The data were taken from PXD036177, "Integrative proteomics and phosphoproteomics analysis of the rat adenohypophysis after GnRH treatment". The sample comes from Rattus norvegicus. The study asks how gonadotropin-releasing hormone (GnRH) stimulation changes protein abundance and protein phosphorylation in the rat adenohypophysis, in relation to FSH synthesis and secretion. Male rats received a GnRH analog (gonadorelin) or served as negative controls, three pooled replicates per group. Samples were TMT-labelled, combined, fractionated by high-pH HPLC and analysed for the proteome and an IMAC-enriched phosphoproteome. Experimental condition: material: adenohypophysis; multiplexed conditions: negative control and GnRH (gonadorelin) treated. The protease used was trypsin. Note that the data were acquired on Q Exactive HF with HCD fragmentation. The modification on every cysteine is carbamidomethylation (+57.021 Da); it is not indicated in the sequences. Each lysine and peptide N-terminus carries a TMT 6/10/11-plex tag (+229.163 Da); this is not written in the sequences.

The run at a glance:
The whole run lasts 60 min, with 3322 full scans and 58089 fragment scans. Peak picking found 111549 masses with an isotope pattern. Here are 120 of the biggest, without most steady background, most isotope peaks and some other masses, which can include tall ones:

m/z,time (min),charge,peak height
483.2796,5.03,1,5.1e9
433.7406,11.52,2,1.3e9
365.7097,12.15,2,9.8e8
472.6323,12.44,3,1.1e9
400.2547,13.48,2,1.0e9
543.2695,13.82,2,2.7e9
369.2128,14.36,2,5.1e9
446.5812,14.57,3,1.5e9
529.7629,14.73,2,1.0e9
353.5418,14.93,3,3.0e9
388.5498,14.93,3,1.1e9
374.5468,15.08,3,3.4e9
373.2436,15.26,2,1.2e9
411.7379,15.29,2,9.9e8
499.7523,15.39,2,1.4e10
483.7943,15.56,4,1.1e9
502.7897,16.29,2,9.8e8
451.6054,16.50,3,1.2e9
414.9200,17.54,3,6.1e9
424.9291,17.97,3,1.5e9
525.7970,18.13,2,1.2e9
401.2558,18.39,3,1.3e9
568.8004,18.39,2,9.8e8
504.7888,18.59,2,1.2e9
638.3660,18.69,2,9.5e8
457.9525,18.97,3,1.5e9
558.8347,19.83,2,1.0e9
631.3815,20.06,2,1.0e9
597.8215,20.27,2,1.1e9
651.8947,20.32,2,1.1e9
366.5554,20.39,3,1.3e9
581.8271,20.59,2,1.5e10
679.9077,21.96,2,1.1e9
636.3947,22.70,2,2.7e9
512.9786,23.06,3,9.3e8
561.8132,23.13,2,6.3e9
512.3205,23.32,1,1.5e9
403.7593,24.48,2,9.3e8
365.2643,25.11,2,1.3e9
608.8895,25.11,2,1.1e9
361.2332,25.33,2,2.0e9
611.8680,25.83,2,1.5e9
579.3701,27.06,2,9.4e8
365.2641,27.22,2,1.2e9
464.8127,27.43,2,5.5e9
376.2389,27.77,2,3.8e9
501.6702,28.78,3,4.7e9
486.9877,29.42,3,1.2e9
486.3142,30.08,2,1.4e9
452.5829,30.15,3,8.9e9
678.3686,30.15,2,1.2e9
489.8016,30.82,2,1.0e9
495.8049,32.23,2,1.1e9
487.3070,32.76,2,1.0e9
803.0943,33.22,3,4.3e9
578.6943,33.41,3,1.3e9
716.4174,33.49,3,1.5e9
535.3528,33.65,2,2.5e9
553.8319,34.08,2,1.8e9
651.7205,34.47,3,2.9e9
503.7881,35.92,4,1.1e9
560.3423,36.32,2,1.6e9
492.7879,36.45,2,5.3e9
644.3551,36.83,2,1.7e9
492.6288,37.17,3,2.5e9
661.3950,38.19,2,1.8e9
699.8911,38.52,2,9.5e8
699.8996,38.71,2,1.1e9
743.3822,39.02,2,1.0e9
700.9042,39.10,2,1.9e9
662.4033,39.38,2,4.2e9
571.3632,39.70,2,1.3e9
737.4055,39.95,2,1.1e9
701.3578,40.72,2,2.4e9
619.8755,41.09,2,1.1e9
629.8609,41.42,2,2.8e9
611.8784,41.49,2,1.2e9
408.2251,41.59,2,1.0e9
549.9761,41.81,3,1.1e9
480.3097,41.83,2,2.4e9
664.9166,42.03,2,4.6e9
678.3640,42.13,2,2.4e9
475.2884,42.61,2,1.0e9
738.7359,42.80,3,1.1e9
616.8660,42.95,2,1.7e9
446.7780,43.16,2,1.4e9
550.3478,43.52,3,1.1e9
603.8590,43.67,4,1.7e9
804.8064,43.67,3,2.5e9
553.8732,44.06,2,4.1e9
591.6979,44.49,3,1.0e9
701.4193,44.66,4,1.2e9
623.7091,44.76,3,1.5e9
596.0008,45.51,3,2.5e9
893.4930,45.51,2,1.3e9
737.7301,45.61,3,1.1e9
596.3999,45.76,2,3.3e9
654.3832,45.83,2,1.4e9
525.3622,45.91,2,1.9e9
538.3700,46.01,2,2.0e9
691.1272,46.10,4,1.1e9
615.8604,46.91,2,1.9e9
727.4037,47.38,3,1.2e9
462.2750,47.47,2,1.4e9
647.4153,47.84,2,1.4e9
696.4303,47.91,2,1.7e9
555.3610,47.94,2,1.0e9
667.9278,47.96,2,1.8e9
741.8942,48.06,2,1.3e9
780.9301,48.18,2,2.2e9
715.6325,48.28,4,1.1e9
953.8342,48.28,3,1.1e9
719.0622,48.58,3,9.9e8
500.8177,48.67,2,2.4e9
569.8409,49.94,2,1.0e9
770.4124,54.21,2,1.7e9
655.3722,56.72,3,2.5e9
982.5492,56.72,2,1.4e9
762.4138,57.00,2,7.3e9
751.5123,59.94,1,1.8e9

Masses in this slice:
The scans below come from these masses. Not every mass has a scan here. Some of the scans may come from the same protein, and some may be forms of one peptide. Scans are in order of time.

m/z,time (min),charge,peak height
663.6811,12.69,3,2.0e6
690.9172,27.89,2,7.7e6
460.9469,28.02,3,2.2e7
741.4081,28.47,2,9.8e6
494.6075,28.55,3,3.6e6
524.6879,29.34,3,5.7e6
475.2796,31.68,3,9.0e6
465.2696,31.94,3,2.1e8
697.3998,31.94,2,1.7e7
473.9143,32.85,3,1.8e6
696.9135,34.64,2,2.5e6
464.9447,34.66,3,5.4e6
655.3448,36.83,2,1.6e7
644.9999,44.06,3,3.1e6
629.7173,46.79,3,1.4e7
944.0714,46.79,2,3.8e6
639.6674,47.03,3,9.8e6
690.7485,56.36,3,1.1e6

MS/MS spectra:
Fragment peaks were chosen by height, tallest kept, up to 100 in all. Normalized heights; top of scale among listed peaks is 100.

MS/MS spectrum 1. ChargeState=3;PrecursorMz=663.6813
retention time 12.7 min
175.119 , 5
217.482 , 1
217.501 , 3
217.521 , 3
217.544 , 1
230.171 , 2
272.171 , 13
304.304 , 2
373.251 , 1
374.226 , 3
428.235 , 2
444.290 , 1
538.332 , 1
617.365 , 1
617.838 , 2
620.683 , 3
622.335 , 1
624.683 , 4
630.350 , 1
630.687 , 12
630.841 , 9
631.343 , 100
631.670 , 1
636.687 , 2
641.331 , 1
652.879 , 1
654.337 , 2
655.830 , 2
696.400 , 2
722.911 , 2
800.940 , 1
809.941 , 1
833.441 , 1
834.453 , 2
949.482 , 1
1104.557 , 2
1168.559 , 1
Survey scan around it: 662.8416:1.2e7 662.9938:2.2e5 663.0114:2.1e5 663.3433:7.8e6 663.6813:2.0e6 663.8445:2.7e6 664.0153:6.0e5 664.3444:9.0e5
Match: no confident match

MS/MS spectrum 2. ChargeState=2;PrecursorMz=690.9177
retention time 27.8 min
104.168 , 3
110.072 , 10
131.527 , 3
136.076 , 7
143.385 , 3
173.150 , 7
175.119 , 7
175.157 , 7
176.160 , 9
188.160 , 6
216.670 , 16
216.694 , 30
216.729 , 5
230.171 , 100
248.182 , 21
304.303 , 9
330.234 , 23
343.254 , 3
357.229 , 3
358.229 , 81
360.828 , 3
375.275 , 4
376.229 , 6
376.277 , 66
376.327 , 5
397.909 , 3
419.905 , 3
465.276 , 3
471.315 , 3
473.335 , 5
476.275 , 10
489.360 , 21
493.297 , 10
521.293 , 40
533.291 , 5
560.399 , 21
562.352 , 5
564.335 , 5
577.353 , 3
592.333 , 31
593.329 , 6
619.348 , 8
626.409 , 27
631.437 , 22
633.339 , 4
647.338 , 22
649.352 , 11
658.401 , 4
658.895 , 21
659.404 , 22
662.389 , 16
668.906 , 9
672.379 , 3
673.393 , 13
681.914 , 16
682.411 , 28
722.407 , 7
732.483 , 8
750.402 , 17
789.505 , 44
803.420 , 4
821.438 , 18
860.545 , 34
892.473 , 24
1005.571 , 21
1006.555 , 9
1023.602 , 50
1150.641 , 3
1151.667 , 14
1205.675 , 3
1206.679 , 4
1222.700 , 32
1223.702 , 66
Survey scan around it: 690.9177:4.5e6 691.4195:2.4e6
Match: QYAGTAALK [confident]
From: Inositol polyphosphate-5-phosphatase F (Inpp5f, A0A8I5ZLP4)
Peak annotations: 230.171 [whole tag], 358.229 [b1], 376.277 [y1], 1023.602 [y8], 789.505 [y6], 521.293 [b2], 860.545 [y7], 592.333 [b3], 682.411 [precursor-17^2], 892.473 [b7], 330.234 [a1], 631.437 [y4], 489.360 [y2], 1005.571 [b8], 560.399 [y3], 821.438 [b6], 750.402 [b5], 681.914 [precursor-18^2], 649.352 [b4], 493.297 [a2], 732.483 [y5], 136.076 [imm. Y], 722.407 [a5], 564.335 [a3], 803.420 [b6-18]

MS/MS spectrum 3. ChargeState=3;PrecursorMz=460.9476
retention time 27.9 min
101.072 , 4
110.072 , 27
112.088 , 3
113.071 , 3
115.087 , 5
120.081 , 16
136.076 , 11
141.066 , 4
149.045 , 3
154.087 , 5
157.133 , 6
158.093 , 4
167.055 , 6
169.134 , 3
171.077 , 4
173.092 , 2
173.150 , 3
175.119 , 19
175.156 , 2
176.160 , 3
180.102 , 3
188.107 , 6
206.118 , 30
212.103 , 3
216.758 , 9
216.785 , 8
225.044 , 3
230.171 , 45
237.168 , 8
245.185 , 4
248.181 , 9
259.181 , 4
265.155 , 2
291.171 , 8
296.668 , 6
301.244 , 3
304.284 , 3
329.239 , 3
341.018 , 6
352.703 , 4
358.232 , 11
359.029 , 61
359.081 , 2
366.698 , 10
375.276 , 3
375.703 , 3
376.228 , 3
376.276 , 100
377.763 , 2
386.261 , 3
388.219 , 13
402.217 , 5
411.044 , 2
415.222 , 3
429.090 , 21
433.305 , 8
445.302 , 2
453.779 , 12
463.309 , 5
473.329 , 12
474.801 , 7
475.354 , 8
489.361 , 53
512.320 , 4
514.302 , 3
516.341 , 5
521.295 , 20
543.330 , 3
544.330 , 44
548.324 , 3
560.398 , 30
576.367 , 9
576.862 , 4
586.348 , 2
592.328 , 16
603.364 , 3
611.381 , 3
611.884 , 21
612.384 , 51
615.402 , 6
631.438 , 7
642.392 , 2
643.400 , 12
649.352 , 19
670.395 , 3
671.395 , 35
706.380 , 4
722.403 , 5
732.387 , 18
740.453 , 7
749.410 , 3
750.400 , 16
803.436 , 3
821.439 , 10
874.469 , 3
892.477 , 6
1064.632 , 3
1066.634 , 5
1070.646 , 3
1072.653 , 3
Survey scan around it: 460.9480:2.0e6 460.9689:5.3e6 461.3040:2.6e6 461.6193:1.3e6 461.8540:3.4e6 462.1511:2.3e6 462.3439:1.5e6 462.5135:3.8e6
Same neutral mass as scan 2, at another charge and at about the same time. The peaks in common include that scan's b4, b5, b6, b7, y1, y2, y3 and y4.
Match: QYAGTAALK [confident]
From: Inositol polyphosphate-5-phosphatase F (Inpp5f, A0A8I5ZLP4)
Peak annotations: 376.276 [y1], 489.361 [y2], 230.171 [whole tag], 560.398 [y3], 521.295 [b2], 649.352 [b4], 732.387 [b5-18], 750.400 [b5], 592.328 [b3], 136.076 [imm. Y], 358.232 [b1], 821.439 [b6], 631.438 [y4], 892.477 [b7], 722.403 [a5], 101.072 [imm. Q], 245.185 [y2^2], 874.469 [b7-18], 803.436 [b6-18]

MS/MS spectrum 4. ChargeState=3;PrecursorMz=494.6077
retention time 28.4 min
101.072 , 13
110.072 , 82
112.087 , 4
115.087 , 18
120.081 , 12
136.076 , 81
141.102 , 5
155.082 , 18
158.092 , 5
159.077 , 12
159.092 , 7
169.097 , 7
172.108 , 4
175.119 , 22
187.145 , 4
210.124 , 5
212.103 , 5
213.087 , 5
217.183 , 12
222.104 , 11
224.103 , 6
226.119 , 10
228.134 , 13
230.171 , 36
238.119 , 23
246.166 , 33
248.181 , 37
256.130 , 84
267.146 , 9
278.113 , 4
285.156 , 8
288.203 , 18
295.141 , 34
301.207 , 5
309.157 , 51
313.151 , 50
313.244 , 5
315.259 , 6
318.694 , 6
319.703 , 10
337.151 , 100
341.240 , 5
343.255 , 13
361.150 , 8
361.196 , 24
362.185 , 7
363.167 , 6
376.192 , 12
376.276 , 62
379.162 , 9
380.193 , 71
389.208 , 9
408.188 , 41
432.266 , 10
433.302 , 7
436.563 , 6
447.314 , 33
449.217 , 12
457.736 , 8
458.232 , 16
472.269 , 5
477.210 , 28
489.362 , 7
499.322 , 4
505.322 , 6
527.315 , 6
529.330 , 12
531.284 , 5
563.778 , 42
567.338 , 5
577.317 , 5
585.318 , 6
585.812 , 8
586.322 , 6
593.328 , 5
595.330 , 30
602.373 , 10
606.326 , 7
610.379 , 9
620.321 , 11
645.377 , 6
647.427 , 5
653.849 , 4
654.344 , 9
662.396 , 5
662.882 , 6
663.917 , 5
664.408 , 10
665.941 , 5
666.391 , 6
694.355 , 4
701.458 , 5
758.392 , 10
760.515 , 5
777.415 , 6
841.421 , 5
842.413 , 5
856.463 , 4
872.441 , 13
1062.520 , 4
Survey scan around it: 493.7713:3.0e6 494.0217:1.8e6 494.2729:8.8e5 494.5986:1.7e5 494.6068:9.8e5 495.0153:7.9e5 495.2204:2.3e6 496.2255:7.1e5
Match: TTYYNYAK [confident]
From: Intraflagellar transport protein 140 homolog (Ift140, F1LY69)
Peak annotations: 136.076 [imm. Y], 376.276 [y1], 230.171 [whole tag], 447.314 [y2], 595.330 [b3], 872.441 [b5], 758.392 [b4], 432.266 [b2], 610.379 [y3], 567.338 [a3], 577.317 [b3-18]

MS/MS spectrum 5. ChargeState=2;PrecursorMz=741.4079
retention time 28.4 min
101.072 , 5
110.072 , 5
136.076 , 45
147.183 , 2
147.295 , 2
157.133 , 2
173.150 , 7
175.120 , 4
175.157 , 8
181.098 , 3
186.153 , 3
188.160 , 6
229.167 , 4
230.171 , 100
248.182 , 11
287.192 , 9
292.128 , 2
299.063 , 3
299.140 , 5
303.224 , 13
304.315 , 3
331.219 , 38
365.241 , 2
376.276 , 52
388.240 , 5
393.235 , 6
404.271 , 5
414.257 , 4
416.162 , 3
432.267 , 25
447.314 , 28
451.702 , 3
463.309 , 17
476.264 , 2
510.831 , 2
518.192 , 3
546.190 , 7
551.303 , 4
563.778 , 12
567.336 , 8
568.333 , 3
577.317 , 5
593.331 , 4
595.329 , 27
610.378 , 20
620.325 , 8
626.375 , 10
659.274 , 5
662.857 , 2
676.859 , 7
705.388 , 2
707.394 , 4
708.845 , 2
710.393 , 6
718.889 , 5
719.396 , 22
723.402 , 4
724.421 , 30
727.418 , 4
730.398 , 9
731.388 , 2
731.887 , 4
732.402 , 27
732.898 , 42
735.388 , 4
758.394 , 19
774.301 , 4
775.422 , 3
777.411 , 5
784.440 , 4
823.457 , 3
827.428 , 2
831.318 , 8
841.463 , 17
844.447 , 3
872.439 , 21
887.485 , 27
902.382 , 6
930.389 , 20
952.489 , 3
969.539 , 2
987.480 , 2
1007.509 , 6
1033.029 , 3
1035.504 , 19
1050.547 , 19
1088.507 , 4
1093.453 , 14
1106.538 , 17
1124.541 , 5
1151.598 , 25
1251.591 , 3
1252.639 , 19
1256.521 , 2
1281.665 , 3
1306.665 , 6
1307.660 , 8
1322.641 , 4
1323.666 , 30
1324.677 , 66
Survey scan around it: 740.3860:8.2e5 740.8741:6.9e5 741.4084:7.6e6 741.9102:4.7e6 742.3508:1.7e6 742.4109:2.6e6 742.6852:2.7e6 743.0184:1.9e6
Same neutral mass as scan 4, at another charge and at about the same time. The peaks in common include scan 4's b2, b3, b4, b5, y1, y2 and y3.
Match: TTYYNYAK [confident]
From: Intraflagellar transport protein 140 homolog (Ift140, F1LY69)
Peak annotations: 230.171 [whole tag], 376.276 [y1], 136.076 [imm. Y], 732.898 [precursor-17^2], 331.219 [b1], 724.421 [y4], 447.314 [y2], 595.329 [b3], 732.402 [precursor-18^2], 887.485 [y5], 432.267 [b2], 1151.598 [y7], 872.439 [b5], 610.378 [y3], 758.394 [b4], 1035.504 [b6], 1050.547 [y6], 1106.538 [b7], 303.224 [a1], 730.398 [a4], 567.336 [a3], 1007.509 [a6], 404.271 [a2], 577.317 [b3-18], 707.394 [y4-17], 414.257 [b2-18], 844.447 [a5]

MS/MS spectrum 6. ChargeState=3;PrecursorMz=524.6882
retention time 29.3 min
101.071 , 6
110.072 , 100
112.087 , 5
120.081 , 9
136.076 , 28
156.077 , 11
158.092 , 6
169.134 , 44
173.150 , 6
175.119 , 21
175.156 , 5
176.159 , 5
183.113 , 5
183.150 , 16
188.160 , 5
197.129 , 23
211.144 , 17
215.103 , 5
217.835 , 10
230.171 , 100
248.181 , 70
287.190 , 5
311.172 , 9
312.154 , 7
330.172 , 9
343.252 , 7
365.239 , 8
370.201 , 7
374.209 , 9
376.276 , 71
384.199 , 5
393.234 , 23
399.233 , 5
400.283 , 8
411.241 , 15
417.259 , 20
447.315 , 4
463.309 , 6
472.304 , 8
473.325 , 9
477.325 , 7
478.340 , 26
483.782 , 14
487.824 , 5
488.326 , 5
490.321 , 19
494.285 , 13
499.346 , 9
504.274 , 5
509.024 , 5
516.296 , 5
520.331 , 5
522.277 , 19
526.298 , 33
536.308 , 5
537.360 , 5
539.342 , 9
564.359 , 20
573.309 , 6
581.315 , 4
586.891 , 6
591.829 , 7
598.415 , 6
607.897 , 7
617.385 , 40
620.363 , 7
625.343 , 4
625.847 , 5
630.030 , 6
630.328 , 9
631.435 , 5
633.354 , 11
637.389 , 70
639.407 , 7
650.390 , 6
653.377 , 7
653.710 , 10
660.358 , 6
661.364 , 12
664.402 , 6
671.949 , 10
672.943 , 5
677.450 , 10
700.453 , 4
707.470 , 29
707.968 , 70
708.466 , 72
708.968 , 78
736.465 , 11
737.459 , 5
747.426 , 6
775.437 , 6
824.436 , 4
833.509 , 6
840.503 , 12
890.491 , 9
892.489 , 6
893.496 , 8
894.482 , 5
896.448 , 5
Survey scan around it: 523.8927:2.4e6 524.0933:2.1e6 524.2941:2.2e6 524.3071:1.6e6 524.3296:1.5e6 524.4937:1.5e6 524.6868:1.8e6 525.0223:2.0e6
Match: GLVVKPGSK [fairly confident]
From: Regulating synaptic membrane exocytosis protein 2 (Rims2, Q9JIS1)
Peak annotations: 230.171 [whole tag], 376.276 [y1], 617.385 [y4], 478.340 [b5^2], 499.346 [b3], 586.891 [y7^2], 598.415 [b4], 463.309 [y2], 488.326 [y5^2 13C], 487.824 [y5^2], 520.331 [y3], 287.190 [b1], 537.360 [y6^2]

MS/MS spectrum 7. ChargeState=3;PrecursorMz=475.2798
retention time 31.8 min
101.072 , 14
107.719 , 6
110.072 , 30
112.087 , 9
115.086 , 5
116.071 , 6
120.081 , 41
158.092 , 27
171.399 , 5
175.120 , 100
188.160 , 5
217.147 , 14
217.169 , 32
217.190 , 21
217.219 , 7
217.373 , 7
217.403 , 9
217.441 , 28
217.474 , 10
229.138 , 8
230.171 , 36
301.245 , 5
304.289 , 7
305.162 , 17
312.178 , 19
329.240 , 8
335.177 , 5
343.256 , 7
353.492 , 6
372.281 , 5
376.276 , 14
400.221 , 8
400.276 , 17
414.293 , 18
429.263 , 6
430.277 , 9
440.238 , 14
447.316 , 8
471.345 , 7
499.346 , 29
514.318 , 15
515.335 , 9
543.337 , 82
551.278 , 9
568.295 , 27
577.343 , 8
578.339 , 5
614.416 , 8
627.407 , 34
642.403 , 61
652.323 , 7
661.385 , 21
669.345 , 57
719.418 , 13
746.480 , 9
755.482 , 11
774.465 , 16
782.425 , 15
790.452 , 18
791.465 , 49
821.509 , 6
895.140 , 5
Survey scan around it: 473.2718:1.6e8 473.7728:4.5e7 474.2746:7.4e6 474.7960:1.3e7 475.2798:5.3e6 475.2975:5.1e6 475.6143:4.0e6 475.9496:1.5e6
Match: LAEVLTQQHR [confident]
From: Nucleolar protein 6 (Nol6, A0A0G2QC27)
Peak annotations: 175.120 [y1], 543.337 [b3], 642.403 [b4], 669.345 [y5], 230.171 [whole tag], 110.072 [imm. H], 568.295 [y4], 158.092 [y1-17], 312.178 [y2], 414.293 [b2], 782.425 [y6], 440.238 [y3], 101.072 [imm. Q], 755.482 [b5], 112.087 [imm. R-17], 652.323 [y5-17], 343.256 [b1], 335.177 [y5^2]

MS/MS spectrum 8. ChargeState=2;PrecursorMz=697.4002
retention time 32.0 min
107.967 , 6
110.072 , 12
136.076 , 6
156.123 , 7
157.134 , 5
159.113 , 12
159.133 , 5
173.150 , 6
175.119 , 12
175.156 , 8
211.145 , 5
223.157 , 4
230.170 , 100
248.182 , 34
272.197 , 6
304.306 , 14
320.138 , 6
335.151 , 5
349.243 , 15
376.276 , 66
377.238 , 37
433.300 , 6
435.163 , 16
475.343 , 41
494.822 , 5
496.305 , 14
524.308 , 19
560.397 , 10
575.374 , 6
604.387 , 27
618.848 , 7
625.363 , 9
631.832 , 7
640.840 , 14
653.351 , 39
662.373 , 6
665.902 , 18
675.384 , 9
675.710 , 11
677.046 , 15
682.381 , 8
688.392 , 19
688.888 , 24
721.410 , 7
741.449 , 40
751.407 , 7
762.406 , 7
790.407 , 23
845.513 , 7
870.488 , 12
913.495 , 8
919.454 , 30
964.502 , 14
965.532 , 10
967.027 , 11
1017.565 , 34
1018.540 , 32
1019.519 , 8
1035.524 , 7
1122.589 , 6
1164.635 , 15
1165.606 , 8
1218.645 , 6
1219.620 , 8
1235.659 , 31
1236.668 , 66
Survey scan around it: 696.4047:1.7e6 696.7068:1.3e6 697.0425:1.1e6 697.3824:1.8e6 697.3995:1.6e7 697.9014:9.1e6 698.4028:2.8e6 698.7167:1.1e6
Match: FFEHEVK [confident]
From: V-type proton ATPase subunit (Atp6v0d1, Q5M7T6)
Peak annotations: 230.170 [whole tag], 376.276 [y1], 475.343 [y2], 741.449 [y4], 653.351 [b3], 377.238 [b1], 1017.565 [y6], 919.454 [b5], 604.387 [y3], 688.888 [precursor-17^2], 790.407 [b4], 524.308 [b2], 688.392 [precursor-18^2], 349.243 [a1], 496.305 [a2], 870.488 [y5], 110.072 [imm. H], 625.363 [a3]

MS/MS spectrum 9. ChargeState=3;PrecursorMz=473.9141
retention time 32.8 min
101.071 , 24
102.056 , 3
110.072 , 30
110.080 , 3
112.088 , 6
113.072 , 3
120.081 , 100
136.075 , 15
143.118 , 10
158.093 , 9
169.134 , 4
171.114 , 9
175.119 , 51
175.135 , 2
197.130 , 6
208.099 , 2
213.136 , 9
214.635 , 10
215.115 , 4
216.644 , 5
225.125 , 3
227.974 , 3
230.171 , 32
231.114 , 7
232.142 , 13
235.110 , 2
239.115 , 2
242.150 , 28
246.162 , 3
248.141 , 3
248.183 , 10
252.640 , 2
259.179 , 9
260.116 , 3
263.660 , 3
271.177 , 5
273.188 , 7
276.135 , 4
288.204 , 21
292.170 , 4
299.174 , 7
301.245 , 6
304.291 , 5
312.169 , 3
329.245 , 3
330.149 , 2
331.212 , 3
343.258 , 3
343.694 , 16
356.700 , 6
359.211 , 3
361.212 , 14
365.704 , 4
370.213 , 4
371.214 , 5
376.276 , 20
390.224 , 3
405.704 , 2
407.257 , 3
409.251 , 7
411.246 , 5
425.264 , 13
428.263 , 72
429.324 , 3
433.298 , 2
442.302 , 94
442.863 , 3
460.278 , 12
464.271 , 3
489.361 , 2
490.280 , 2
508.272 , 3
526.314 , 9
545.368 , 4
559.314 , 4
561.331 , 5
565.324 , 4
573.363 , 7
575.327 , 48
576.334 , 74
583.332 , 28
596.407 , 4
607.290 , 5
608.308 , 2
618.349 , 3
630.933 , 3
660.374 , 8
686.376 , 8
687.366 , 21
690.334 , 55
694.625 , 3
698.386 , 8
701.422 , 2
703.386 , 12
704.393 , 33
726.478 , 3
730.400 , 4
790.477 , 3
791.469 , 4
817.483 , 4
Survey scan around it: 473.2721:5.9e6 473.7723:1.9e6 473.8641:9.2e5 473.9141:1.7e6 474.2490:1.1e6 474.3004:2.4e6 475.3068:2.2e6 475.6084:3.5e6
Match: MVDDFGTHLR [confident]
From: Sorting nexin 13 (Snx13, A0A8I6GI34)
Peak annotations: 120.081 [imm. F], 690.334 [b4], 175.119 [y1], 230.171 [whole tag], 110.072 [imm. H], 583.332 [y5], 288.204 [y2], 361.212 [b1], 425.264 [y3], 460.278 [b2], 158.093 [y1-17], 213.136 [y3^2], 526.314 [y4], 112.088 [imm. R-17], 356.700 [y6-18^2], 271.177 [y2-17], 365.704 [y6^2], 730.400 [y6], 565.324 [y5-18], 292.170 [y5^2], 263.660 [y4^2]

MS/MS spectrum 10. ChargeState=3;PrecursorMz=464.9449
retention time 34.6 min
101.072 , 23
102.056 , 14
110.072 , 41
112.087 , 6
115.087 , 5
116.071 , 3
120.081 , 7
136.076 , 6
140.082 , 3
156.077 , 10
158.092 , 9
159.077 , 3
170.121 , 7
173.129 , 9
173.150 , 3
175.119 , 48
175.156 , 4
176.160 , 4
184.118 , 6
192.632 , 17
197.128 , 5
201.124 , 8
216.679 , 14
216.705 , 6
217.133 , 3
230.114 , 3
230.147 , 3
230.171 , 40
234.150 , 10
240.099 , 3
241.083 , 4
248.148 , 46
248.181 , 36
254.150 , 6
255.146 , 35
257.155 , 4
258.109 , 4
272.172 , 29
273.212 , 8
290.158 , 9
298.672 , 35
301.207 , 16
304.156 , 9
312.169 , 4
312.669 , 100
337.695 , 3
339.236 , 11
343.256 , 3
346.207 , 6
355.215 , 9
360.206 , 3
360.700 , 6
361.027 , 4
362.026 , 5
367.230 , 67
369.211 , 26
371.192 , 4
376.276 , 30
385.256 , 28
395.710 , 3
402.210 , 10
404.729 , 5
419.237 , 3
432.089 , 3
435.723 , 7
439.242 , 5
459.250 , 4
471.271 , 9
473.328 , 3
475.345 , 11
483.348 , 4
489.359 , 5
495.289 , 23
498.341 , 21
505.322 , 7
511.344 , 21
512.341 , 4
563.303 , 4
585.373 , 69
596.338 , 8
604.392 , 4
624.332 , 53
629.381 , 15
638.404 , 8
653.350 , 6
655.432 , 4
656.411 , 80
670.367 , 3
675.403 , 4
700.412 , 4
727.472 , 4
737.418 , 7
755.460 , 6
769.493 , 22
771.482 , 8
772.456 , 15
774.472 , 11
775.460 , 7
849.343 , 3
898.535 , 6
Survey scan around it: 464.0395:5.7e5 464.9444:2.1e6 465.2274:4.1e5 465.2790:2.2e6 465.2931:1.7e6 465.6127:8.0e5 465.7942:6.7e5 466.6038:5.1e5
Match: HQELASLLPR [confident]
From: Nucleolar protein 6 (Nol6, A0A0G2QC27)
Peak annotations: 312.669 [b3^2], 656.411 [y6], 585.373 [y5], 367.230 [b1], 624.332 [b3], 175.119 [y1], 248.148 [b2^2], 110.072 [imm. H], 230.171 [whole tag], 255.146 [y2-17], 272.172 [y2], 385.256 [y3], 369.211 [b4^2], 495.289 [b2], 101.072 [imm. Q], 769.493 [y7], 498.341 [y4], 102.056 [imm. E], 339.236 [a1], 158.092 [y1-17], 304.156 [b3-17^2], 173.129 [internal SL-28], 638.404 [y6-18], 201.124 [internal SL], 596.338 [a3], 737.418 [b4], 360.700 [b4-17^2], 898.535 [y8], 112.087 [imm. R-17], 184.118 [b1^2], 404.729 [b5^2], 439.242 [b6-18^2], 258.109 [internal QE], 371.192 [internal QEL], 360.206 [b4-18^2], 240.099 [internal QE-18], 159.077 [internal AS], 230.114 [internal QE-28]

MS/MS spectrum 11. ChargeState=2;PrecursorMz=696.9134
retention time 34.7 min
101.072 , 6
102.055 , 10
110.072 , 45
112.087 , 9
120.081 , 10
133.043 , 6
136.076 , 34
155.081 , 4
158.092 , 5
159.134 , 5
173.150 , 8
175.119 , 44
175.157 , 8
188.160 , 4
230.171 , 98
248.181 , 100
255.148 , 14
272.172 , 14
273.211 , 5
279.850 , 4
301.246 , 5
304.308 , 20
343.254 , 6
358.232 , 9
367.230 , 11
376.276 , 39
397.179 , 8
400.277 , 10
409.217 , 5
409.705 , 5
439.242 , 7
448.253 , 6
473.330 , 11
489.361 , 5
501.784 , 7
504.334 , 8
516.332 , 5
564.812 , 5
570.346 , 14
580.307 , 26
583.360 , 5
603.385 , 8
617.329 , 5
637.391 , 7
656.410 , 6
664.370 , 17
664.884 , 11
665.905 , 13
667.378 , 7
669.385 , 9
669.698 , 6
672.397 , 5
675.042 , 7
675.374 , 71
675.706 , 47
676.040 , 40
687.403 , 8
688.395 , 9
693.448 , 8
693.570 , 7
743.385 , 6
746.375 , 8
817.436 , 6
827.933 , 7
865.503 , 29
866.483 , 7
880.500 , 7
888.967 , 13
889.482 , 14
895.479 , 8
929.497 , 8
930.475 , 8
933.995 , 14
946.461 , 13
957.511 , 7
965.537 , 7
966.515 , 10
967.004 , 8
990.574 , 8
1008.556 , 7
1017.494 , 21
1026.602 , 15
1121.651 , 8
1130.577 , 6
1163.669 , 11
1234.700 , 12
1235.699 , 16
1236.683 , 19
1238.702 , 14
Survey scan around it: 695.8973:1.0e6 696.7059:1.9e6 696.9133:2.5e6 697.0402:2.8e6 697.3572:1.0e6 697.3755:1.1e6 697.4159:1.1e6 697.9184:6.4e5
The same neutral mass as scan 10, in a different charge state and at about the same time. Shared peaks include scan 10's b1, y1, y2 and y6.
Match: HQELASLLPR [confident]
From: Nucleolar protein 6 (Nol6, A0A0G2QC27)
Peak annotations: 230.171 [whole tag], 110.072 [imm. H], 175.119 [y1], 1026.602 [y9], 272.172 [y2], 255.148 [y2-17], 367.230 [b1], 102.055 [imm. E], 688.395 [precursor-17^2], 112.087 [imm. R-17], 1121.651 [b8], 895.479 [b6], 990.574 [b7-18], 439.242 [b6-18^2], 1008.556 [b7], 656.410 [y6], 101.072 [imm. Q], 448.253 [b6^2], 158.092 [y1-17]
Probably mixed in: QMQEAEAIYQSGM[Oxidation]K, charge 3, m/z 696.69; its peaks: 376.276 [y1], 617.329 [b3], 746.375 [b4], 1017.494 [b7], 1130.577 [b8]

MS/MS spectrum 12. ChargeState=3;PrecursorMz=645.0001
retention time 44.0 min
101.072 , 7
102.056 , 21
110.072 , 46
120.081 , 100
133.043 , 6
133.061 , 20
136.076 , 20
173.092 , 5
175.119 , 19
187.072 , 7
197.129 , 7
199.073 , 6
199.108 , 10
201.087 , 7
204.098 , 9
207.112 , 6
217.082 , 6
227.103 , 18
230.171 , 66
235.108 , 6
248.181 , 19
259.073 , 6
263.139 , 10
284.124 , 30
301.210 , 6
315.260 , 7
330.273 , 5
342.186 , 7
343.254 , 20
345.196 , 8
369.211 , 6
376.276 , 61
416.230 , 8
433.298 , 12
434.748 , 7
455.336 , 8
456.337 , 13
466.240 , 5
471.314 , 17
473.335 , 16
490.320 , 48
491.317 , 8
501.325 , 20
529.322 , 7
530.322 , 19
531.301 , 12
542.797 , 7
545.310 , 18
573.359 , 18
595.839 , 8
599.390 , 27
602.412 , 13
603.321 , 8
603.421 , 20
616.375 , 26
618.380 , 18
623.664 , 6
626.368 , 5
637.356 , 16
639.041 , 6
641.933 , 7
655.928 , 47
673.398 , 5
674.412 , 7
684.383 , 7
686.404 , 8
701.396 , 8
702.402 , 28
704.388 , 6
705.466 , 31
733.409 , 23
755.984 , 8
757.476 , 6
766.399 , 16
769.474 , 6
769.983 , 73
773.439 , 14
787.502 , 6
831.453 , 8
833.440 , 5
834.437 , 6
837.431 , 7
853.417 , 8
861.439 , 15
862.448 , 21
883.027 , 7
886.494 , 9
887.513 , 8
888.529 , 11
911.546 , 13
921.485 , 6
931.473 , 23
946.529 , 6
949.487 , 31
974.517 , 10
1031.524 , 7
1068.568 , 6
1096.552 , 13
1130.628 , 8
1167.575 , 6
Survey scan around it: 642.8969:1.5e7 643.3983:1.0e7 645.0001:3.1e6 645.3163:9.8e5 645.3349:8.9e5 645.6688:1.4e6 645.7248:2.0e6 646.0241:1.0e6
Match: IQFN[Deamidated]ESFAEM[Oxidation]NK [confident]
From: Cytochrome c oxidase subunit 4 isoform 1, mitochondrial (Cox4i1, P10888)
Peak annotations: 120.081 [imm. F], 230.171 [whole tag], 376.276 [y1], 490.320 [y2], 949.487 [b6], 702.402 [y4-64], 931.473 [b6-18], 733.409 [b4], 102.056 [imm. E], 862.448 [b5], 343.254 [b1], 618.380 [b3], 573.359 [y3-64], 471.314 [b2], 637.356 [y3], 766.399 [y4], 773.439 [y5-64], 1096.552 [b7], 315.260 [a1], 837.431 [y5], 101.072 [imm. Q], 921.485 [a6], 623.664 [precursor-64^3]

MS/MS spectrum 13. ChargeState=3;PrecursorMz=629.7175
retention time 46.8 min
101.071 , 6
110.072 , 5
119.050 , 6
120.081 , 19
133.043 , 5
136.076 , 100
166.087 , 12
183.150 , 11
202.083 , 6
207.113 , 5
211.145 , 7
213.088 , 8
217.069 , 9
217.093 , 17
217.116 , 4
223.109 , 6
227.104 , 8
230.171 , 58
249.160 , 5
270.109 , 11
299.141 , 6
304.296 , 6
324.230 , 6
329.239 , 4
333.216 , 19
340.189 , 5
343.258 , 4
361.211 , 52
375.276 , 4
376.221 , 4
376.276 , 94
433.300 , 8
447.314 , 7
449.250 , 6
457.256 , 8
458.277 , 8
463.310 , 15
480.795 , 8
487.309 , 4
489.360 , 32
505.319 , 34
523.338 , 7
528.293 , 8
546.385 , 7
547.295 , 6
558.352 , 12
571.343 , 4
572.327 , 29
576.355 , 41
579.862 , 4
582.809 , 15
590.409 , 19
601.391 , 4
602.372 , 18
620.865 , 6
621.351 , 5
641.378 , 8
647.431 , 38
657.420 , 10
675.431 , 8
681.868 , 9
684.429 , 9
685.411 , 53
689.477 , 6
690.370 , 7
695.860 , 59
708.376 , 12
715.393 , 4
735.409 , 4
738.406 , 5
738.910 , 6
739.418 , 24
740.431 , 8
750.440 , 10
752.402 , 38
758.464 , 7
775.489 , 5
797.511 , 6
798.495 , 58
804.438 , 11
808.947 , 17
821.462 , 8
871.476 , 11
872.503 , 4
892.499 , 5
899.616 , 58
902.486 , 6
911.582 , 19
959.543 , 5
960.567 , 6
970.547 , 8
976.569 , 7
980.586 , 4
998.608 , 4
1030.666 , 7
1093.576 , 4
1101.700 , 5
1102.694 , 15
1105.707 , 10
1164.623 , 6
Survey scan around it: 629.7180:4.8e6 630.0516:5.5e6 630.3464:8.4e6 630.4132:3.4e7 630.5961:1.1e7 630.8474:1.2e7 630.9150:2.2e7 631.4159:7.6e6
Match: VENLLLSNQGTIK [confident]
From: Cyclin-G-associated kinase (Gak, P97874)
Peak annotations: 376.276 [y1], 230.171 [whole tag], 798.495 [b5], 685.411 [b4], 647.431 [y4], 489.360 [y2], 572.327 [b3], 911.582 [b6], 590.409 [y3], 458.277 [b2], 758.464 [y5-17], 976.569 [y7], 101.071 [imm. Q], 775.489 [y5], 959.543 [y7-17], 872.503 [y6-17], 998.608 [b7], 329.239 [b1]

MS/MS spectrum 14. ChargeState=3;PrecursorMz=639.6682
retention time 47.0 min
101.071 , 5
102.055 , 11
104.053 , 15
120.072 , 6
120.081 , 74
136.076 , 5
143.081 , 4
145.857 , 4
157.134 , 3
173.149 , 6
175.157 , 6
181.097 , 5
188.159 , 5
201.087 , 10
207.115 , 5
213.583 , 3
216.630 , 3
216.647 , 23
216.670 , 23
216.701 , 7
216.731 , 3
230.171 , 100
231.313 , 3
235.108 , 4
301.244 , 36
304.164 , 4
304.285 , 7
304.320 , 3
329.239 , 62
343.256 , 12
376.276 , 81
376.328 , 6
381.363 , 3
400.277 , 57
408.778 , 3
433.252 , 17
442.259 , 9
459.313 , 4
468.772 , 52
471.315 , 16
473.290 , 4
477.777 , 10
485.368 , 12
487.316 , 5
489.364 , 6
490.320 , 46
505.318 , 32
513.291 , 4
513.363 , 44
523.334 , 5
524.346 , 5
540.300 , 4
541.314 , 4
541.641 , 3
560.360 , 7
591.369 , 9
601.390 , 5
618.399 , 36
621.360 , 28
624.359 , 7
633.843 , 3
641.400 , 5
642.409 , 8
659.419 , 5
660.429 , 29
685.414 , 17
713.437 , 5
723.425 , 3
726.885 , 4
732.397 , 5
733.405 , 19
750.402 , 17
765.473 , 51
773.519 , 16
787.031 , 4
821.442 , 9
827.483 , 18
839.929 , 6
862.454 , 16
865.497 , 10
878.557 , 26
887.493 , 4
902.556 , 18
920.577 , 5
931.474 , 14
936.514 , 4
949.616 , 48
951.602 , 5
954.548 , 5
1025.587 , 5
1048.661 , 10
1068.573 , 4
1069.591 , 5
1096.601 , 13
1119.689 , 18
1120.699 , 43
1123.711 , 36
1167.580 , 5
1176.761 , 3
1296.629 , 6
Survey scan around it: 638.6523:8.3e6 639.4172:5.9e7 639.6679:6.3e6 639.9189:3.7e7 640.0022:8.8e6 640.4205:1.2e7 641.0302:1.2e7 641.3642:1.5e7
Compared with scan 12, this peptide measures about 16.00 Da lighter. Recurring here: that scan's b1, b2, b4, b5, y1 and y2. Shifted by that mass: that scan's y3 to 621.360, y4 to 750.402, y5 to 821.442.
Match: IQFN[Deamidated]ESFAEMNK [confident]
From: Cytochrome c oxidase subunit 4 isoform 1, mitochondrial (Cox4i1, P10888)
Peak annotations: 230.171 [whole tag], 376.276 [y1], 120.081 [imm. F], 490.320 [y2], 621.360 [y3], 733.405 [b4], 750.402 [y4], 471.315 [b2], 862.454 [b5], 104.053 [imm. M], 931.474 [b6-18], 343.256 [b1], 102.055 [imm. E], 821.442 [y5], 1296.629 [b9], 732.397 [y4-18], 1167.580 [b8], 101.071 [imm. Q], 473.290 [y2-17]

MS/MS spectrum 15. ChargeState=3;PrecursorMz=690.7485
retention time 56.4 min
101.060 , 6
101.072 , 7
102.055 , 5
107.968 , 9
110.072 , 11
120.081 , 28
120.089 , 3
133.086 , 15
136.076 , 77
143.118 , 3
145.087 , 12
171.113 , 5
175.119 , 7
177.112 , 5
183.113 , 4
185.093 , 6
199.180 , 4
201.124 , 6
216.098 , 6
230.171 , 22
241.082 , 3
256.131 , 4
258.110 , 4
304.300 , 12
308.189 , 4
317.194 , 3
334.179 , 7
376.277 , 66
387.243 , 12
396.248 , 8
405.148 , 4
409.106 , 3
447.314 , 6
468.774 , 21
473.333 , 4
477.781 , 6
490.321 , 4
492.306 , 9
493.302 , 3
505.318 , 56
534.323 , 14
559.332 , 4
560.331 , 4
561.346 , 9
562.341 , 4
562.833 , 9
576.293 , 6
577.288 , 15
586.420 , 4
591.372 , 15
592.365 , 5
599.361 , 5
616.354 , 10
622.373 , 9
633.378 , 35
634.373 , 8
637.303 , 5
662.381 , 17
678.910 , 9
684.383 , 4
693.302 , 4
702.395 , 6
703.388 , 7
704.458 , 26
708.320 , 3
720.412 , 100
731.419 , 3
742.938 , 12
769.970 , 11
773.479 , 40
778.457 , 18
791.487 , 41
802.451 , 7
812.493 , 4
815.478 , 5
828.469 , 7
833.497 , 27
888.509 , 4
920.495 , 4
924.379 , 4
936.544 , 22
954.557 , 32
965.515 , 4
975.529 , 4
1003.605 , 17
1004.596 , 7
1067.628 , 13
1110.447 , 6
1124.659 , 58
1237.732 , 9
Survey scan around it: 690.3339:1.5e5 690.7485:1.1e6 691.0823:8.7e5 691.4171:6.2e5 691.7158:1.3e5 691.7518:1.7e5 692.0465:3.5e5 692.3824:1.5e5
Match: YVVLSYLGLLSQEK [confident]
From: Bcl2-like 13 (Bcl2l13, A0A8I6ABQ2)
Peak annotations: 720.412 [y4], 136.076 [imm. Y], 376.277 [y1], 1124.659 [b8], 505.318 [y2], 791.487 [b5], 773.479 [b5-18], 633.378 [y3], 954.557 [b6], 833.497 [y5], 704.458 [b4], 936.544 [b6-18], 230.171 [whole tag], 1003.605 [y7], 591.372 [b3], 1067.628 [b7], 616.354 [y3-17], 1237.732 [b9], 492.306 [b2], 101.072 [imm. Q], 334.179 [internal YLG], 703.388 [y4-17], 702.395 [y4-18], 216.098 [internal SQ], 201.124 [internal LS], 815.478 [y5-18], 102.055 [imm. E], 171.113 [internal LG], 308.189 [y3-18^2], 183.113 [internal LS-18], 258.110 [internal QE], 143.118 [internal LG-28], 317.194 [y3^2], 493.302 [y7-18^2]

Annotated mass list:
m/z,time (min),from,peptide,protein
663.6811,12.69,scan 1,not assigned,-
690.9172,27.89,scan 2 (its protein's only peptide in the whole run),QYAGTAALK,Inpp5f (rests on one peptide)
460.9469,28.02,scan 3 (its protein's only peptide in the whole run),QYAGTAALK,Inpp5f (rests on one peptide)
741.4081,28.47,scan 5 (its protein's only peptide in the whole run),TTYYNYAK,Ift140 (rests on one peptide)
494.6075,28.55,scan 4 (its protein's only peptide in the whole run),TTYYNYAK,Ift140 (rests on one peptide)
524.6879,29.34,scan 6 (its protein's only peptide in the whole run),GLVVKPGSK,Rims2 (rests on one peptide)
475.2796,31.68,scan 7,LAEVLTQQHR,Nol6
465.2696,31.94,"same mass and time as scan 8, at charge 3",FFEHEVK,Atp6v0d1
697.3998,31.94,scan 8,FFEHEVK,Atp6v0d1
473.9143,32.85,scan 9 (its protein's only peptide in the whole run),MVDDFGTHLR,Snx13 (rests on one peptide)
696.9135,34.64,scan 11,HQELASLLPR,Nol6
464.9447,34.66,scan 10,HQELASLLPR,Nol6
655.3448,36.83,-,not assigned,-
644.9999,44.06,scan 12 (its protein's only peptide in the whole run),IQFN[Deamidated]ESFAEM[Oxidation]NK,Cox4i1 (rests on one peptide)
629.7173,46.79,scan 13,VENLLLSNQGTIK,Gak
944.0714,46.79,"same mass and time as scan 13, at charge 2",VENLLLSNQGTIK,Gak
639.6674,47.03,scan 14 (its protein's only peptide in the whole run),IQFN[Deamidated]ESFAEMNK,Cox4i1 (rests on one peptide)
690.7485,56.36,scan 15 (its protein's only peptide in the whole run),YVVLSYLGLLSQEK,Bcl2l13 (rests on one peptide)

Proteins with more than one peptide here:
- Scans 7, 10 and 11: 2 peptides of Nucleolar protein 6 (Nol6, A0A0G2QC27). These scans cover residues 714-723 and 765-774 of its 1146 residues.